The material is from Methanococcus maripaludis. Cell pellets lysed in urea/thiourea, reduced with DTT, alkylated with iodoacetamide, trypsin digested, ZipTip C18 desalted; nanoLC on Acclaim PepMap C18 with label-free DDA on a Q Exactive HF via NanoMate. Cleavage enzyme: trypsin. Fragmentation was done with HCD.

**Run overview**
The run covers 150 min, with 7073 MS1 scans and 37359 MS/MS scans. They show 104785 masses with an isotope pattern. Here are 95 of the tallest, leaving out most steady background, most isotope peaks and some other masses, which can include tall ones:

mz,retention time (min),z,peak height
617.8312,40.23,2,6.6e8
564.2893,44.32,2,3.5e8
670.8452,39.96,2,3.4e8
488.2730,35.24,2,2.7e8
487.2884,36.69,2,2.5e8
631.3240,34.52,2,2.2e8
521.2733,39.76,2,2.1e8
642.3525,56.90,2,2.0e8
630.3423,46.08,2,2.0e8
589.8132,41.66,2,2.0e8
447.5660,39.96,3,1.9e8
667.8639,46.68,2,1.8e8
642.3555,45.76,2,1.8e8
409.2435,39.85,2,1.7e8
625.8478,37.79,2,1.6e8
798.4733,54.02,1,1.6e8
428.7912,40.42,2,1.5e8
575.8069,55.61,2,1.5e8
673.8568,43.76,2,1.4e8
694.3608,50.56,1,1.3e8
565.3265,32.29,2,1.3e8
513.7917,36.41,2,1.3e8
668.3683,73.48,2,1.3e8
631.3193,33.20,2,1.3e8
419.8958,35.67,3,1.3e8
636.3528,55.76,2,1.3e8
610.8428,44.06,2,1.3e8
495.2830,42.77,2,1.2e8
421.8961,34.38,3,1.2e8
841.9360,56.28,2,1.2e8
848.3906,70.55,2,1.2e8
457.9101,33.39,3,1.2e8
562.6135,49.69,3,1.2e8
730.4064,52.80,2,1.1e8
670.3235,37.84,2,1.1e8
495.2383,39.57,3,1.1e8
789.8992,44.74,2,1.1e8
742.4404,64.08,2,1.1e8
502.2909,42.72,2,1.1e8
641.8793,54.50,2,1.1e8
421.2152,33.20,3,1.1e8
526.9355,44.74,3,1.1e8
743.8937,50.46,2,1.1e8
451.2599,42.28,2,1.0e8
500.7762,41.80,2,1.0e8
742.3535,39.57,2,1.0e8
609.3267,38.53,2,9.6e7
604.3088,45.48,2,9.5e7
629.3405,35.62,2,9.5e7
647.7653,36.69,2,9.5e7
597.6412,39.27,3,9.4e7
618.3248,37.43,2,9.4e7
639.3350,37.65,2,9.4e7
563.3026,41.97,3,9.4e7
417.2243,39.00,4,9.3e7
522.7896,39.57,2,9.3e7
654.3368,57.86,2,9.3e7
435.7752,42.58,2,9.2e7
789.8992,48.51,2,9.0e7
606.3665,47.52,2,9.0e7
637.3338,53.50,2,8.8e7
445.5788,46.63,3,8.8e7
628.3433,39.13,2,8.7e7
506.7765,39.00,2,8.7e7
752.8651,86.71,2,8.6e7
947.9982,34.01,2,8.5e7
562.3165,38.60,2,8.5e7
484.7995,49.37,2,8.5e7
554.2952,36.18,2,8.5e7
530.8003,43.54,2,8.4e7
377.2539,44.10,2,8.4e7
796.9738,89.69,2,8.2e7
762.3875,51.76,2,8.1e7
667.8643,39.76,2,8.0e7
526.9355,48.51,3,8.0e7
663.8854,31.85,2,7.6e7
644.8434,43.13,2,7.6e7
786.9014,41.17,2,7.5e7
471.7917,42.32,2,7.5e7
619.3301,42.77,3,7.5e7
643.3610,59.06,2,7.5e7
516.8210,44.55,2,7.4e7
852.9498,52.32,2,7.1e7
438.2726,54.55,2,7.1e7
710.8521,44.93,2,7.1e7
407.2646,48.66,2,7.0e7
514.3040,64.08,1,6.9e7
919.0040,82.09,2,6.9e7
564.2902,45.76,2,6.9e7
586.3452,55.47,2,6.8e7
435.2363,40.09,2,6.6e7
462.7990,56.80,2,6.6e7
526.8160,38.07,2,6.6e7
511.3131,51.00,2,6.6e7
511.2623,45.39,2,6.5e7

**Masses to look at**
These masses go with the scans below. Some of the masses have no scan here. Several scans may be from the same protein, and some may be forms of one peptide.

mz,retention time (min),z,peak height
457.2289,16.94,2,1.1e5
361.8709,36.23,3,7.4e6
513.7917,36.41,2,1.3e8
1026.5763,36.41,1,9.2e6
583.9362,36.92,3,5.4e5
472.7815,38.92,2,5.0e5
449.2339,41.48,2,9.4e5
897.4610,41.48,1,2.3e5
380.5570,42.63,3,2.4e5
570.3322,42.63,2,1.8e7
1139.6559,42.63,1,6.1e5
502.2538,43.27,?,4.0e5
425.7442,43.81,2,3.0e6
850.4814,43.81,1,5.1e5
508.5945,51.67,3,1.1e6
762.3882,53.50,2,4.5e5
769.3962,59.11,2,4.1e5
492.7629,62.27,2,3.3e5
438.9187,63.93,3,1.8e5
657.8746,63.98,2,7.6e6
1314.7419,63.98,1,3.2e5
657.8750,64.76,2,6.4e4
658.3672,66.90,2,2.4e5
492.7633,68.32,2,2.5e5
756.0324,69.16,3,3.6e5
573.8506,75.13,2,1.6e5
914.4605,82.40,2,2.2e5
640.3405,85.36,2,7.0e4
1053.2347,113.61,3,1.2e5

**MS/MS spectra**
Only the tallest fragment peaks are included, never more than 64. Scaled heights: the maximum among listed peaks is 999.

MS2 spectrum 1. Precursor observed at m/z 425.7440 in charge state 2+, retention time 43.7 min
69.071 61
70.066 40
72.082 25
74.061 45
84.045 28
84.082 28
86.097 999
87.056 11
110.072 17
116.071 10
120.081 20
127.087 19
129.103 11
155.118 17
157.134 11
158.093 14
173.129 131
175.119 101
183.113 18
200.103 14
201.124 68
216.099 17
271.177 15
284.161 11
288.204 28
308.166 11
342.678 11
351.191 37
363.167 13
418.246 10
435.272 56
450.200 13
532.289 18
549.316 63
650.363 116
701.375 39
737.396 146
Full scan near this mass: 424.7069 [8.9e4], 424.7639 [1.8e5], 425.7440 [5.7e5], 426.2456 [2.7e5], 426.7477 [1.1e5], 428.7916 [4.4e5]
Assignments:
175.119 → y1 +R
288.204 → y2 +I
435.272 → y3 +F
549.316 → y4 +N
650.363 → y5 +T
737.396 → y6 +S
201.124 → b2 +IS
158.093 → y1-NH3
271.177 → y2-NH3
418.246 → y3-NH3
532.289 → y4-NH3
183.113 → b2-H2O
284.161 → b3-H2O
173.129 → a2
216.099 → int(TN)
363.167 → int(TNF)
450.200 → int(STNF)
74.061 → immonium T
86.097 → immonium L/I
87.056 → immonium N
120.081 → immonium F
Interpretation: ISTNFIR - 99%
From: Iron-sulfur flavoprotein (HNP94_000938, A0A2L1C8I7)

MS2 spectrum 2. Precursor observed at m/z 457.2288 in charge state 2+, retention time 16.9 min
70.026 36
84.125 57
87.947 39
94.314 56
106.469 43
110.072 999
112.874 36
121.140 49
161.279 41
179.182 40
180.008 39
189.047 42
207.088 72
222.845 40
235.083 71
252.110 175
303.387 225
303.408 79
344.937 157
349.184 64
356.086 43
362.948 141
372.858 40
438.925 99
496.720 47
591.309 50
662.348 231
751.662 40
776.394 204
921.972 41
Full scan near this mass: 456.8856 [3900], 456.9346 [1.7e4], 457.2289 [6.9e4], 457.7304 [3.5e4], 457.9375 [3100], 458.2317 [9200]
Assignments:
349.184 → y3 +SSR
591.309 → y5 +LE
662.348 → y6 +A
776.394 → y7 +N
252.110 → b2 +HN
235.083 → b2-NH3
110.072 → immonium H
Interpretation: HNALESSR - 98%
From: Large ribosomal subunit protein uL16 (rpl10e, Q6LXR0)

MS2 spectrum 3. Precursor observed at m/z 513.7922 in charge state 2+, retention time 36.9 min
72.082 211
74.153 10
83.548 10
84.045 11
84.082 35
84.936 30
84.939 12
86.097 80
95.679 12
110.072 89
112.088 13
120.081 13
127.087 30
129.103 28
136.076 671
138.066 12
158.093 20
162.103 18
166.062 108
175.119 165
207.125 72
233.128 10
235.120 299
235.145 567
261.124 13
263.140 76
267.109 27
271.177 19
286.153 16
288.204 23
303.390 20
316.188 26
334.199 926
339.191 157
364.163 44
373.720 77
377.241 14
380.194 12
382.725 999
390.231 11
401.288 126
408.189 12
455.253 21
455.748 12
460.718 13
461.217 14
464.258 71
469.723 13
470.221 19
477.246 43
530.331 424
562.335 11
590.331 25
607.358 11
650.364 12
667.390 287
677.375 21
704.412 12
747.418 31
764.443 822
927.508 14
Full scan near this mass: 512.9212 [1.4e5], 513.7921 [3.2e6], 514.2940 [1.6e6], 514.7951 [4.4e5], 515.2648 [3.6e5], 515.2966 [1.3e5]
Assignments:
175.119 → y1 +R
288.204 → y2 +L
401.288 → y3 +I
530.331 → y4 +E
667.390 → y5 +H
334.199 → y5(2+)
764.443 → y6 +P
382.725 → y6(2+)
927.508 → y7 +Y
464.258 → y7(2+)
263.140 → b2 +VY
158.093 → y1-NH3
271.177 → y2-NH3
650.364 → y5-NH3
747.418 → y6-NH3
373.720 → y6-H2O(2+)
455.253 → y7-H2O(2+)
455.748 → y7-NH3(2+)
235.145 → a2
207.125 → int(PH-CO)
233.128 → int(YP-CO)
235.120 → int(PH)
261.124 → int(YP)
267.109 → int(HE)
364.163 → int(PHE)
380.194 → int(HEI)
477.246 → int(PHEI)
590.331 → int(PHEIL)
72.082 → immonium V
84.045 → immonium E-H2O
86.097 → immonium L/I
110.072 → immonium H
112.088 → immonium R-NH3
136.076 → immonium Y
Interpretation: VYPHEILR - 99%
From: Large ribosomal subunit protein uL16 (rpl10e, Q6LXR0)

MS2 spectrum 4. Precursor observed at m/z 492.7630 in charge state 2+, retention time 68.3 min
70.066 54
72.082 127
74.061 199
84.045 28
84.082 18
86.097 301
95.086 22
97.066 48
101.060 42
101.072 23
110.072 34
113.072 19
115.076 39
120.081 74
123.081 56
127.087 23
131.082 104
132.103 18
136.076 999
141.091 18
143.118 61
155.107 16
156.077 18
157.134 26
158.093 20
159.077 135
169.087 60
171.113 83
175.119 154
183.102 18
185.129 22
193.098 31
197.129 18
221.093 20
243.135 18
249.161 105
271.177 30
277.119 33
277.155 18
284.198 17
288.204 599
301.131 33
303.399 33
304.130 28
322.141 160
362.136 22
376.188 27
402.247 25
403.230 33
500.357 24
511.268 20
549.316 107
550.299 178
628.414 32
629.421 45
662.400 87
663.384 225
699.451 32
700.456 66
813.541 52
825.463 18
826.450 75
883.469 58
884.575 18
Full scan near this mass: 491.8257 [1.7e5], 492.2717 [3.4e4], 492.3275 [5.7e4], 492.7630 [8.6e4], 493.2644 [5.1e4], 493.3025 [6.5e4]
Assignments:
175.119 → y1 +R
288.204 → y2 +I
403.230 → y3 +N(deam)
550.299 → y4 +F
663.384 → y5 +L
826.450 → y6 +Y
883.469 → y7 +G
159.077 → b2 +TG
322.141 → b3 +Y
158.093 → y1-NH3
271.177 → y2-NH3
304.130 → b3-H2O
74.061 → a1
131.082 → a2
193.098 → int(GY-CO)
221.093 → int(GY)
249.161 → int(YL-CO)
277.155 → int(YL)
376.188 → int(LFN(deam))
86.097 → immonium L/I
120.081 → immonium F
136.076 → immonium Y
Interpretation: TGYLFN(deam)IR - 99%
From: Large ribosomal subunit protein uL16 (rpl10e, Q6LXR0)

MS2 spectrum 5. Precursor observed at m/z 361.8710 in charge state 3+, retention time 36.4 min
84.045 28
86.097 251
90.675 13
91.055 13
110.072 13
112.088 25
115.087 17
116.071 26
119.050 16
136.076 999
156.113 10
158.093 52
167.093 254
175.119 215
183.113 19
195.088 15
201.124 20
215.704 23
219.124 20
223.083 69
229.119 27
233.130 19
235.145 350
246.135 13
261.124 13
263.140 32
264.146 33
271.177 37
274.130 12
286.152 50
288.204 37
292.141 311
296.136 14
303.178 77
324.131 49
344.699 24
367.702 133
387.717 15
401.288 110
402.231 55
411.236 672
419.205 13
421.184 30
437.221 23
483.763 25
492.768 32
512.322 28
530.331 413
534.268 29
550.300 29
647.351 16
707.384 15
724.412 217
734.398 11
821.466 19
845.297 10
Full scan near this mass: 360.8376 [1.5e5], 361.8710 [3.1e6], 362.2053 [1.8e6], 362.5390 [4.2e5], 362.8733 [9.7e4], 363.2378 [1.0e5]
Compared with scan 3, the neutral mass is about 57.02 Da heavier. Shared peaks include that scan's b2, y1, y2, y3 and y4. Moved by the same mass, divided by the ion's charge: that scan's y5 to 724.412, y6 to 821.466, y6(2+) to 411.236, y7(2+) to 492.768.
Assignments:
175.119 → y1 +R
288.204 → y2 +L
401.288 → y3 +I
530.331 → y4 +E
724.412 → y5 +H(cam)
821.466 → y6 +P
411.236 → y6(2+)
492.768 → y7(2+) +Y
263.140 → b2 +VY
158.093 → y1-NH3
271.177 → y2-NH3
512.322 → y4-H2O
707.384 → y5-NH3
402.231 → y6-H2O(2+)
483.763 → y7-H2O(2+)
235.145 → a2
233.130 → int(YP-CO)
261.124 → int(YP)
264.146 → int(PH(cam)-CO)
292.141 → int(PH(cam))
296.136 → int(H(cam)E-CO)
324.131 → int(H(cam)E)
421.184 → int(PH(cam)E)
534.268 → int(PH(cam)EI)
550.300 → int(H(cam)EIL)
647.351 → int(PH(cam)EIL)
84.045 → immonium E-H2O
86.097 → immonium L/I
110.072 → immonium H
112.088 → immonium R-NH3
136.076 → immonium Y
Interpretation: VYPH(cam)EILR - 75% or something unlisted - 25%
From: Large ribosomal subunit protein uL16 (rpl10e, Q6LXR0), if the peptide is right

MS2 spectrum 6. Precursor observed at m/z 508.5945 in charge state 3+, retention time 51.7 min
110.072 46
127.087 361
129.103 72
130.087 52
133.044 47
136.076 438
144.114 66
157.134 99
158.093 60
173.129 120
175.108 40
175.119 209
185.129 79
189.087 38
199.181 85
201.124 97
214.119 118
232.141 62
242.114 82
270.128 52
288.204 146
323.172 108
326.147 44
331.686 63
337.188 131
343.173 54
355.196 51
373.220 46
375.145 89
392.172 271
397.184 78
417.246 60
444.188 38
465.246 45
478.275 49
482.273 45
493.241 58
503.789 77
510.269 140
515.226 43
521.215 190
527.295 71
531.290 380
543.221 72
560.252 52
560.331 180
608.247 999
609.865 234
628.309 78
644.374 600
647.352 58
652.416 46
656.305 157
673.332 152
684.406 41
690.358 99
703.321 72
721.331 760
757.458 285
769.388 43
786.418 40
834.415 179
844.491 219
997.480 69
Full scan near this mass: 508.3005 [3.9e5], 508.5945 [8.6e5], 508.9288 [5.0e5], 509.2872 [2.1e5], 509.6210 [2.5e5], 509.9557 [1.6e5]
Assignments:
175.119 → y1 +R
232.141 → y2 +G
392.172 → y3 +C(cam)
521.215 → y4 +E
608.247 → y5 +S
721.331 → y6 +L
834.415 → y7 +I
997.480 → y8 +Y
185.129 → b2 +IA
527.295 → b5 +GNK(carb)
690.358 → b6 +Y
158.093 → y1-NH3
375.145 → y3-NH3
703.321 → y6-H2O
510.269 → b5-NH3
673.332 → b6-NH3
786.418 → b7-NH3
157.134 → a2
173.129 → int(LS-CO)
201.124 → int(LS)
343.173 → int(GNK(carb))
133.044 → immonium C(cam)
136.076 → immonium Y
Interpretation: IAGNK(carb)YILSEC(cam)GR - 90%
From: Large ribosomal subunit protein uL16 (rpl10e, Q6LXR0)

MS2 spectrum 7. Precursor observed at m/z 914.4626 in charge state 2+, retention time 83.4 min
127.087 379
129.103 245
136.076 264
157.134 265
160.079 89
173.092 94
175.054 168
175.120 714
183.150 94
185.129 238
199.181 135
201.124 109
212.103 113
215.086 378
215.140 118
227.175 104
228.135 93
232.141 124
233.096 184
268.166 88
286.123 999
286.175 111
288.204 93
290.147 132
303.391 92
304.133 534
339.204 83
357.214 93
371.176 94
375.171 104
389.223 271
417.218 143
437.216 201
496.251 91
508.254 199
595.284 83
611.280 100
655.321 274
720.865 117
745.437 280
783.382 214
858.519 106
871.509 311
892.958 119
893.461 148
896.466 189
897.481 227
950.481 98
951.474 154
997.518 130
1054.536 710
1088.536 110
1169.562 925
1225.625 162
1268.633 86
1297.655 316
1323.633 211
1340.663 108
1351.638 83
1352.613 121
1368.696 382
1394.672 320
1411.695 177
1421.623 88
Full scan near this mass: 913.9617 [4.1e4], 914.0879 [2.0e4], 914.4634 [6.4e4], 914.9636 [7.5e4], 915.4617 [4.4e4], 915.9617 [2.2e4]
Assignments:
175.120 → y1 +R
290.147 → y2 +D
437.216 → y3 +F
508.254 → y4 +A
655.321 → y5 +F
783.382 → y6 +Q
896.466 → y7 +L
997.518 → y8 +T
1054.536 → y9 +G
1169.562 → y10 +D
1340.663 → y11 +K(carb)
1411.695 → y12 +A
233.096 → b2 +MT
304.133 → b3 +A
417.218 → b4 +I
1323.633 → y11-NH3
1394.672 → y12-NH3
215.086 → b2-H2O
286.123 → b3-H2O
389.223 → a4
157.134 → int(AI-CO)
173.092 → int(TA)
185.129 → int(AI)
215.140 → int(TL)
268.166 → int(TAI-H2O)
286.175 → int(TAI)
357.214 → int(TAIA)
Interpretation: MTAIAK(carb)DGTLQFAFDR - 90%
From: TldD protein (HNP94_000239, A0A7J9PP27)

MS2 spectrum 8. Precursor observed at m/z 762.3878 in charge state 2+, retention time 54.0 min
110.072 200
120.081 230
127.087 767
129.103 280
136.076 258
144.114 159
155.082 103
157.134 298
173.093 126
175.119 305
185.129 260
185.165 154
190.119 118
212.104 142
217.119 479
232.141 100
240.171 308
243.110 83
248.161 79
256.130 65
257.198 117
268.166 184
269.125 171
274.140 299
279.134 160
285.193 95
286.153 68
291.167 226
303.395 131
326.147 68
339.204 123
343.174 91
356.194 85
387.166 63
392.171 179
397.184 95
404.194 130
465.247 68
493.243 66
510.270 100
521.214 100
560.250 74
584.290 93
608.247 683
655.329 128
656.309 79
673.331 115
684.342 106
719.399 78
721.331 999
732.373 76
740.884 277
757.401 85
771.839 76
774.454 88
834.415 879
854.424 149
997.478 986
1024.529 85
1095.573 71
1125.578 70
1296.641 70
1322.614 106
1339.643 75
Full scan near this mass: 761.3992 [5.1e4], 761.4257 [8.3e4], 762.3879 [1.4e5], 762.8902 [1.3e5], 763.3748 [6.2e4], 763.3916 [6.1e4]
Same neutral mass as scan 6, at another charge, but 2 min later. The peaks in common include that scan's y1, y2, y3, y4, y5, y6, y7 and y8.
Assignments:
175.119 → y1 +R
232.141 → y2 +G
392.171 → y3 +C(cam)
521.214 → y4 +E
608.247 → y5 +S
721.331 → y6 +L
834.415 → y7 +I
997.478 → y8 +Y
1339.643 → y11 +GNK(carb)
185.129 → b2 +IA
356.194 → b4 +GN
1322.614 → y11-NH3
510.270 → b5-NH3
673.331 → b6-NH3
157.134 → a2
243.110 → int(AGN)
286.153 → int(NK(carb))
343.174 → int(GNK(carb))
136.076 → immonium Y
Interpretation: IAGNK(carb)YILSEC(cam)GR - 90%
From: Large ribosomal subunit protein uL16 (rpl10e, Q6LXR0)

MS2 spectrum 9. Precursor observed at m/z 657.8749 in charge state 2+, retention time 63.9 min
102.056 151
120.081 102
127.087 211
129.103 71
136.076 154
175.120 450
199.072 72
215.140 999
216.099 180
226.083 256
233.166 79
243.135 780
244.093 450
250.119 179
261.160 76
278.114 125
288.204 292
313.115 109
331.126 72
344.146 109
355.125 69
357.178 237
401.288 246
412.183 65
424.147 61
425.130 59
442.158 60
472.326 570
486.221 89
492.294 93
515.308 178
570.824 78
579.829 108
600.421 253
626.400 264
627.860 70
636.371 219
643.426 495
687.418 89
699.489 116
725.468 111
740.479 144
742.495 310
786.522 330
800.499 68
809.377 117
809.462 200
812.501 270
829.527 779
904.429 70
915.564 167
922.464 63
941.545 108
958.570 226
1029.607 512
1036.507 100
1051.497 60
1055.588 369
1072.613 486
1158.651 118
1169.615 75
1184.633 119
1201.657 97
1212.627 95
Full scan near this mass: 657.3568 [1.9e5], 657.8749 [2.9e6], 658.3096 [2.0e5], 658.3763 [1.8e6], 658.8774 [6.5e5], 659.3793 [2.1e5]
Assignments:
175.120 → y1 +R
288.204 → y2 +L
401.288 → y3 +L
472.326 → y4 +A
643.426 → y5 +K(carb)
742.495 → y6 +V
829.527 → y7 +S
958.570 → y8 +E
1072.613 → y9 +N
1201.657 → y10 +E
243.135 → b2 +IE
357.178 → b3 +N
486.221 → b4 +E
570.824 → b10(2+)
626.400 → y5-NH3
725.468 → y6-NH3
812.501 → y7-NH3
941.545 → y8-NH3
1055.588 → y9-NH3
1184.633 → y10-NH3
215.140 → a2
216.099 → int(EN-CO)
226.083 → int(EN-H2O)
244.093 → int(EN)
313.115 → int(NES-H2O)
331.126 → int(NES)
102.056 → immonium E
Interpretation: IENESVK(carb)ALLR - 90%
From: TldD protein (HNP94_000239, A0A7J9PP27)

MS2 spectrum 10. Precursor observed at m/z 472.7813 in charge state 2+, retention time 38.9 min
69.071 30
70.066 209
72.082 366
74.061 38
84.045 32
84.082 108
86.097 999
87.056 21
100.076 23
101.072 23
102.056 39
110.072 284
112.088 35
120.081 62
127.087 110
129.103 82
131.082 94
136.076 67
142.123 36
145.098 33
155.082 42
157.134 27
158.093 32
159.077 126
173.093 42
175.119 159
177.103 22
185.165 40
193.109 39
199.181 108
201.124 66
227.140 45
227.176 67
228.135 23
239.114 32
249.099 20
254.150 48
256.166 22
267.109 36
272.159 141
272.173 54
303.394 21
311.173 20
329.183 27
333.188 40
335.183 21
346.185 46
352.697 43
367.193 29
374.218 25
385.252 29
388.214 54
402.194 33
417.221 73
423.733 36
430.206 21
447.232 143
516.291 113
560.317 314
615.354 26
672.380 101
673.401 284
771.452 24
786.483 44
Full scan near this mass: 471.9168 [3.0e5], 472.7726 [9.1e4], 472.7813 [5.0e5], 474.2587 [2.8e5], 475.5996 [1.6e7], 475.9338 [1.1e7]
Assignments:
175.119 → y1 +R
333.188 → y3 +TG
447.232 → y4 +N
560.317 → y5 +I
673.401 → y6 +L
786.483 → y7 +I
159.077 → b2 +SA
272.159 → b3 +I
158.093 → y1-NH3
430.206 → y4-NH3
254.150 → b3-H2O
131.082 → a2
199.181 → int(IL-CO)
227.176 → int(IL)
228.135 → int(IN)
311.173 → int(INT-H2O)
329.183 → int(INT)
74.061 → immonium T
86.097 → immonium L/I
87.056 → immonium N
112.088 → immonium R-NH3
Interpretation: SAILINTGR - 99%
From: Glycerate dehydrogenase (HNP85_000571, A0A8T4CKZ7)

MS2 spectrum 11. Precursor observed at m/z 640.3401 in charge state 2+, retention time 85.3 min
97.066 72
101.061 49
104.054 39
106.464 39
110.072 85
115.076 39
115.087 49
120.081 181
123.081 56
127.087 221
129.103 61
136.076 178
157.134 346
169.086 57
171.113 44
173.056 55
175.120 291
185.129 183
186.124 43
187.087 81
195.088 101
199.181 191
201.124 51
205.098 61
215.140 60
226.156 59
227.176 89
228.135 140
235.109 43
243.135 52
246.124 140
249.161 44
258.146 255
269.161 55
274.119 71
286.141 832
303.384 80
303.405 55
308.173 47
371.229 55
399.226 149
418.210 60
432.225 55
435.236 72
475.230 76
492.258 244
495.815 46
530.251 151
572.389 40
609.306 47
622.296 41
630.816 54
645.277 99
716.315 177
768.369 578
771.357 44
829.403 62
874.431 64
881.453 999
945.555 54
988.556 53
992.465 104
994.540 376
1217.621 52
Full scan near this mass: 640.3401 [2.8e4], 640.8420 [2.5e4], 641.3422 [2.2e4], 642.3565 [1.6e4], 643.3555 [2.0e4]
Assignments:
175.120 → y1 +R
435.236 → y3 +PY
492.258 → y4 +G
768.369 → y6 +EF
881.453 → y7 +I
994.540 → y8 +I
173.056 → b2 +DG
286.141 → b3 +L
399.226 → b4 +I
418.210 → y3-NH3
475.230 → y4-NH3
622.296 → y5-NH3
432.225 → y7-H2O(2+)
258.146 → a3
371.229 → a4
171.113 → int(GL)
199.181 → int(LI-CO)
205.098 → int(FG)
215.140 → int(IE-CO)
227.176 → int(LI)
243.135 → int(IE)
120.081 → immonium F
136.076 → immonium Y
Interpretation: DGLIIEFGPYR - 99%
From: Protein H0S71_07740 (H0S71_07740, A0A8T3W8A6)

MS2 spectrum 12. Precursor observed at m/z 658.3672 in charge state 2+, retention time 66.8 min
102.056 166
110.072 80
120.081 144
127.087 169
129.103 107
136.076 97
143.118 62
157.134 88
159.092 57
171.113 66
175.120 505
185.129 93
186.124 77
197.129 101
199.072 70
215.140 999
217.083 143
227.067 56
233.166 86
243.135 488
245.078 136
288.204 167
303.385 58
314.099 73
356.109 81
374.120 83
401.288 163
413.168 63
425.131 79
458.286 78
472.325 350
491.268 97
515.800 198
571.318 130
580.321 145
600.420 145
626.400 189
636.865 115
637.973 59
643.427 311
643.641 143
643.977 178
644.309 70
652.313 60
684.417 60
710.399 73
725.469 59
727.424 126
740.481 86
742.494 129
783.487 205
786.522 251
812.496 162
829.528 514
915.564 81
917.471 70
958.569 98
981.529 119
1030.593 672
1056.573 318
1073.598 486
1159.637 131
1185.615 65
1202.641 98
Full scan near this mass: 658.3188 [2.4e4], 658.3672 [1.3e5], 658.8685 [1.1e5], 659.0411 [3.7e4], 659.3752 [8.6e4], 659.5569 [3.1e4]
Assignments: no assignments
Interpretation: unknown

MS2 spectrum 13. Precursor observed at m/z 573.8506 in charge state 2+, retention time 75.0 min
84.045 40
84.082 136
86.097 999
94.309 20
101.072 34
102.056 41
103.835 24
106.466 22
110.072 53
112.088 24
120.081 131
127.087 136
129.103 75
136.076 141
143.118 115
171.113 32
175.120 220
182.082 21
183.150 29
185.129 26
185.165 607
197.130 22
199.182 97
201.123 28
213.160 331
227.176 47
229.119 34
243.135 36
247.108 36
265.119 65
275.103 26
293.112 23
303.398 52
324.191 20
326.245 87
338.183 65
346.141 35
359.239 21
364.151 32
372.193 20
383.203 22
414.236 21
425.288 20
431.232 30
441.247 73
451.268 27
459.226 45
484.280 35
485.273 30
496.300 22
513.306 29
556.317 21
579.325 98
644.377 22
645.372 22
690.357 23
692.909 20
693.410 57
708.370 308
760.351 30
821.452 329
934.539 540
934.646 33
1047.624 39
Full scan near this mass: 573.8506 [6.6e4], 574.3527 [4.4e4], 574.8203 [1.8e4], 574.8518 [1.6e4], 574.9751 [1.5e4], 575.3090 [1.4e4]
Assignments:
175.120 → y1 +R
338.183 → y2 +Y
451.268 → y3 +I
579.325 → y4 +Q
708.370 → y5 +E
821.452 → y6 +L
934.539 → y7 +L
1047.624 → y8 +I
213.160 → b2 +VI
326.245 → b3 +L
690.357 → y5-H2O
185.165 → a2
199.182 → int(IL-CO)
227.176 → int(IL)
243.135 → int(LE)
484.280 → int(LLEQ)
84.045 → immonium E-H2O
86.097 → immonium L/I
101.072 → immonium Q
102.056 → immonium E
112.088 → immonium R-NH3
136.076 → immonium Y
Interpretation: VILLEQIYR - 99%
From: Putative ribosomal RNA large subunit methyltransferase H (rlmH, Q6LYF4)

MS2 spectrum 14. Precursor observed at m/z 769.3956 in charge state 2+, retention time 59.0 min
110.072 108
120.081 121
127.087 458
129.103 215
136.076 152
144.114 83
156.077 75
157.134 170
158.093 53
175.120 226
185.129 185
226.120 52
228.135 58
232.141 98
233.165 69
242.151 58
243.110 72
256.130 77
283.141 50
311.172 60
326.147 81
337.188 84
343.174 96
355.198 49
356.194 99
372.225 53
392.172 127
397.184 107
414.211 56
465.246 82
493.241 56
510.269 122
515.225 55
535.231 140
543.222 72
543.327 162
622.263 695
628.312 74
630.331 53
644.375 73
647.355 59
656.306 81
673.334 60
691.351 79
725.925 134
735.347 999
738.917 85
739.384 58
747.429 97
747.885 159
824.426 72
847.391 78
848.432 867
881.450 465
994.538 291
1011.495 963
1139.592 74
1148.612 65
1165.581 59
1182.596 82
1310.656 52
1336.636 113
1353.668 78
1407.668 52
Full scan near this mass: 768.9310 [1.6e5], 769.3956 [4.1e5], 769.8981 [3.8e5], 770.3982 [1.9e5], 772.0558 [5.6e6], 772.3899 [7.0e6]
Against scan 6, the neutral mass is about 14.01 Da heavier. Shared peaks include that scan's b2, y1, y2 and y3.
Assignments:
175.120 → y1 +R
232.141 → y2 +G
392.172 → y3 +C(cam)
1182.596 → y9
1353.668 → y11 +GN
185.129 → b2 +IA
242.151 → b3 +G
356.194 → b4 +N
647.355 → b6 +KY
158.093 → y1-NH3
1165.581 → y9-NH3
1336.636 → y11-NH3
1407.668 → y12-NH3
630.331 → b6-NH3
673.334 → b12-H2O(2+)
157.134 → a2
136.076 → immonium Y
Interpretation: IAGNKYILSE(cam)C(cam)GR - 70% or something unlisted - 30%
From: Large ribosomal subunit protein uL16 (rpl10e, Q6LXR0), if the peptide is right

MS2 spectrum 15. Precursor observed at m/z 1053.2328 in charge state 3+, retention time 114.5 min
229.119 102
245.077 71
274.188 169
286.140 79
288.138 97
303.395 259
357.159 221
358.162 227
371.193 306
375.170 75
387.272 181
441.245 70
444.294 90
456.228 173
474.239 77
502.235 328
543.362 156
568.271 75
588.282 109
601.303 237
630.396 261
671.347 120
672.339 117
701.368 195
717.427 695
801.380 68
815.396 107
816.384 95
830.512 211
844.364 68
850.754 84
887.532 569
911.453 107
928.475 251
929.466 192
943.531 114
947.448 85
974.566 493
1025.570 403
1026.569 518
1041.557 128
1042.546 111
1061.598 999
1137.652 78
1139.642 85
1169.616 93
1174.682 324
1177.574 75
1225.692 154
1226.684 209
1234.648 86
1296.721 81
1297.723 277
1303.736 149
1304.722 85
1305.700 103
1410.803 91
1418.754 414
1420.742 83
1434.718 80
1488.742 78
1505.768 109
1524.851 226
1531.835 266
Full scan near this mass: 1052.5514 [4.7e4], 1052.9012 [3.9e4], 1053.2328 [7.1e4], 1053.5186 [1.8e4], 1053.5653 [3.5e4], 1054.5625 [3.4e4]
Assignments: no assignments
Interpretation: unknown

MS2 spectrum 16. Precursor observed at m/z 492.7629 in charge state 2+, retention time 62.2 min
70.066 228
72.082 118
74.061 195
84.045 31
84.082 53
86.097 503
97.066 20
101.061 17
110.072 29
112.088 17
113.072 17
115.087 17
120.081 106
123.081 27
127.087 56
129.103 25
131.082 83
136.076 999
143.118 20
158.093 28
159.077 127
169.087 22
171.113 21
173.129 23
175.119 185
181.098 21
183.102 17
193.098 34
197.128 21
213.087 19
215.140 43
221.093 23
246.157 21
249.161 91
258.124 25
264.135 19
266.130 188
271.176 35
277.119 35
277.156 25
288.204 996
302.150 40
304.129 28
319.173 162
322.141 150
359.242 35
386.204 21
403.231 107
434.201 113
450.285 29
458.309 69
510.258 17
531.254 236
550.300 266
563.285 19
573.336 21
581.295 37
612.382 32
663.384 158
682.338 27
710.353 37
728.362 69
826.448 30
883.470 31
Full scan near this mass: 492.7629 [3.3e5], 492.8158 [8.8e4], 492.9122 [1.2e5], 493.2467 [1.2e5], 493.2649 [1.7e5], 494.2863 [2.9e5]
Same precursor as scan 4, but 6 min earlier. The peaks in common include scan 4's b3, y1, y2, y3, y4, y5, y6 and y7.
Assignments:
175.119 → y1 +R
288.204 → y2 +I
403.231 → y3 +N(deam)
550.300 → y4 +F
663.384 → y5 +L
826.448 → y6 +Y
883.470 → y7 +G
159.077 → b2 +TG
322.141 → b3 +Y
158.093 → y1-NH3
271.176 → y2-NH3
386.204 → y3-NH3
304.129 → b3-H2O
74.061 → a1
131.082 → a2
193.098 → int(GY-CO)
221.093 → int(GY)
249.161 → int(YL-CO)
277.156 → int(YL)
86.097 → immonium L/I
112.088 → immonium R-NH3
120.081 → immonium F
136.076 → immonium Y
Interpretation: TGYLFN(deam)IR - 99%
From: Large ribosomal subunit protein uL16 (rpl10e, Q6LXR0)

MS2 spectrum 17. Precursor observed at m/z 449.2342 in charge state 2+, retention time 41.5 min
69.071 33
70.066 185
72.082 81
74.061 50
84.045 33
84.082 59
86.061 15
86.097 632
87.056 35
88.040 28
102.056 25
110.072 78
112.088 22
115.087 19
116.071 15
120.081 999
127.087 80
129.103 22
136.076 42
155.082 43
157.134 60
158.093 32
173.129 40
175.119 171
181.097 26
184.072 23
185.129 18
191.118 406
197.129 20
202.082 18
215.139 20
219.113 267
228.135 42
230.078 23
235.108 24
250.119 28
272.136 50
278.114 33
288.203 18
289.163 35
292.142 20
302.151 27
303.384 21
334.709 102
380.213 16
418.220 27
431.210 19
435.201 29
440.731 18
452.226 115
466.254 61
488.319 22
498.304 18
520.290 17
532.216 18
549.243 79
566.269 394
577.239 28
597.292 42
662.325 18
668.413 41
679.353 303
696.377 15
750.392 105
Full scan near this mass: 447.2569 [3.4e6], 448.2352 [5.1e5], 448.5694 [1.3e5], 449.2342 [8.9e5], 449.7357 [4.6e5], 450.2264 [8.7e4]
Assignments:
175.119 → y1 +R
289.163 → y2 +N
452.226 → y3 +Y
566.269 → y4 +N
679.353 → y5 +I
750.392 → y6 +A
219.113 → b2 +FA
158.093 → y1-NH3
272.136 → y2-NH3
435.201 → y3-NH3
549.243 → y4-NH3
662.325 → y5-NH3
191.118 → a2
157.134 → int(AI-CO)
185.129 → int(AI)
228.135 → int(IN)
250.119 → int(NY-CO)
278.114 → int(NY)
86.097 → immonium L/I
87.056 → immonium N
112.088 → immonium R-NH3
120.081 → immonium F
136.076 → immonium Y
Interpretation: FAINYNR - 99%
From: UvrABC system protein C (uvrC, Q6LZA1)

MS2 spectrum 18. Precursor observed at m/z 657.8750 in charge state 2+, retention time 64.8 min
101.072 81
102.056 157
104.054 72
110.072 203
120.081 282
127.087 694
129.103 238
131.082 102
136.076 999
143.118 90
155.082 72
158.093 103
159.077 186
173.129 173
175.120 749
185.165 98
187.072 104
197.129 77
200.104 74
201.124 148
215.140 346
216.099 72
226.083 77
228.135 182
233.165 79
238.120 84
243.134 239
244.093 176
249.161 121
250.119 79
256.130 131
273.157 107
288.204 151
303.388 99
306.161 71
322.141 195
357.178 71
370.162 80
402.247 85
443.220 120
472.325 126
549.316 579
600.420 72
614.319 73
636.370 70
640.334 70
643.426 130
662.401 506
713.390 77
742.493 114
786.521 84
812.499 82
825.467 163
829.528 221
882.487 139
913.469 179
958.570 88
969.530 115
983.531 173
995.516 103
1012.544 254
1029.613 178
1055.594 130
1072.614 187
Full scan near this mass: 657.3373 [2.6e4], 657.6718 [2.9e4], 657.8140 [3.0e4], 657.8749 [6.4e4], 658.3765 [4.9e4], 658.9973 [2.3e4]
The same precursor as scan 9. Shared peaks include scan 9's y1, y2, y4, y5, y6, y7, y8 and y9.
Assignments:
175.120 → y1 +R
288.204 → y2 +L
472.325 → y4 +AL
643.426 → y5 +K(carb)
742.493 → y6 +V
829.528 → y7 +S
958.570 → y8 +E
1072.614 → y9 +N
243.134 → b2 +IE
357.178 → b3 +N
158.093 → y1-NH3
812.499 → y7-NH3
1055.594 → y9-NH3
215.140 → a2
102.056 → immonium E
Interpretation: IENESVK(carb)ALLR - 90%
From: TldD protein (HNP94_000239, A0A7J9PP27)

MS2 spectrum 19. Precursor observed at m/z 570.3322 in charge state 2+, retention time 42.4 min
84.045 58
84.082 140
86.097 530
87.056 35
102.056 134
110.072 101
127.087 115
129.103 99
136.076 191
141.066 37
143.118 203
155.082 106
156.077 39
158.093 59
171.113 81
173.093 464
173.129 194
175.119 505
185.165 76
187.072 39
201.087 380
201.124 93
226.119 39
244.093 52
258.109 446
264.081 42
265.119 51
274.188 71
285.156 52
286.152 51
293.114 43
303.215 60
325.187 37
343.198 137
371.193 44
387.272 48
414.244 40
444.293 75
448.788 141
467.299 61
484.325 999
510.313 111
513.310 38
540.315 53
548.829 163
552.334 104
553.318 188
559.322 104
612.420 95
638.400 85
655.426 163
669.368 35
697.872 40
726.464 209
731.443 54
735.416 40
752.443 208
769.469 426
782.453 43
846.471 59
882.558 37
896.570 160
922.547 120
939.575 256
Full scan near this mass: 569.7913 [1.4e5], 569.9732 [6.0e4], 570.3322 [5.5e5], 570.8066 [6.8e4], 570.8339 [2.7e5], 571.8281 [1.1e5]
Assignments:
175.119 → y1 +R
274.188 → y2 +V
387.272 → y3 +I
484.325 → y4 +P
655.426 → y5 +K(carb)
769.469 → y6 +N
882.558 → y7 +L
939.575 → y8 +G
201.087 → b2 +AE
258.109 → b3 +G
371.193 → b4 +L
158.093 → y1-NH3
467.299 → y4-NH3
638.400 → y5-NH3
752.443 → y6-NH3
922.547 → y8-NH3
173.093 → a2
343.198 → a4
143.118 → int(GL-CO)
171.113 → int(GL)
187.072 → int(EG)
285.156 → int(GLN)
286.152 → int(NK(carb))
84.045 → immonium E-H2O
86.097 → immonium L/I
87.056 → immonium N
102.056 → immonium E
Interpretation: AEGLNK(carb)PIVR - 90%
From: TldD protein (HNP94_000239, A0A7J9PP27)

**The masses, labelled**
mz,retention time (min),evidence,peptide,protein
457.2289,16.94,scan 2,HNALESSR,rpl10e
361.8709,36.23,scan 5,VYPH(cam)EILR (uncertain),"rpl10e, if the peptide is right"
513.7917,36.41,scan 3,VYPHEILR,rpl10e
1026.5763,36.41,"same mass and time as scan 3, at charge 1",VYPHEILR,rpl10e
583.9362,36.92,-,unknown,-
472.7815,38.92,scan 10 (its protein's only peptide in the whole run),SAILINTGR,Glycerate dehydrogenase (A0A8T4CKZ7) (rests on one peptide)
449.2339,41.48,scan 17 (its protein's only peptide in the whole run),FAINYNR,uvrC (rests on one peptide)
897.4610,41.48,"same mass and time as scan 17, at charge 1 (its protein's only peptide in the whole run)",FAINYNR,uvrC (rests on one peptide)
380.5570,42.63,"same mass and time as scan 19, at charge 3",AEGLNK(carb)PIVR,TldD protein (A0A7J9PP27)
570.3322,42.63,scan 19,AEGLNK(carb)PIVR,TldD protein (A0A7J9PP27)
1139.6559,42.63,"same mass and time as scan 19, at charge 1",AEGLNK(carb)PIVR,TldD protein (A0A7J9PP27)
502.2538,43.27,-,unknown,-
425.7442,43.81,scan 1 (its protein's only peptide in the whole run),ISTNFIR,Iron-sulfur flavoprotein (A0A2L1C8I7) (rests on one peptide)
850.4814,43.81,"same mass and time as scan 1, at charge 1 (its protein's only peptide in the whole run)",ISTNFIR,Iron-sulfur flavoprotein (A0A2L1C8I7) (rests on one peptide)
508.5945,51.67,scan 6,IAGNK(carb)YILSEC(cam)GR,rpl10e
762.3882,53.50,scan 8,IAGNK(carb)YILSEC(cam)GR,rpl10e
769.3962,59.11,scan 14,IAGNKYILSE(cam)C(cam)GR (uncertain),"rpl10e, if the peptide is right"
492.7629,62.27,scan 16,TGYLFN(deam)IR,rpl10e
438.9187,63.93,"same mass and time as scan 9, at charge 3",IENESVK(carb)ALLR,TldD protein (A0A7J9PP27)
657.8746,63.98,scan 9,IENESVK(carb)ALLR,TldD protein (A0A7J9PP27)
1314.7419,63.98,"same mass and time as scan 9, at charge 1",IENESVK(carb)ALLR,TldD protein (A0A7J9PP27)
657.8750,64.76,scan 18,IENESVK(carb)ALLR,TldD protein (A0A7J9PP27)
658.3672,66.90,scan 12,unknown,-
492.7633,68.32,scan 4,TGYLFN(deam)IR,rpl10e
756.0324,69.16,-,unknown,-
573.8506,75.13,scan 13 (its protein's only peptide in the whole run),VILLEQIYR,rlmH (rests on one peptide)
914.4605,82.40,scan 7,MTAIAK(carb)DGTLQFAFDR,TldD protein (A0A7J9PP27)
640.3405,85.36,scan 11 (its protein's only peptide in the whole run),DGLIIEFGPYR,Protein H0S71_07740 (A0A8T3W8A6) (rests on one peptide)
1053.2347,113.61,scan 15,unknown,-

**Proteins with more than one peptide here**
- Scans 2, 3, 4, 6, 8 and 16: 4 peptides of Large ribosomal subunit protein uL16 (rpl10e, Q6LXR0). These scans cover residues 59-95 of its 173 residues. Scans 5 and 14 may belong here too.
- Scans 7, 9, 18 and 19: 3 peptides of TldD protein (HNP94_000239, A0A7J9PP27). These scans cover residues 167-193 and 336-345 of its 458 residues.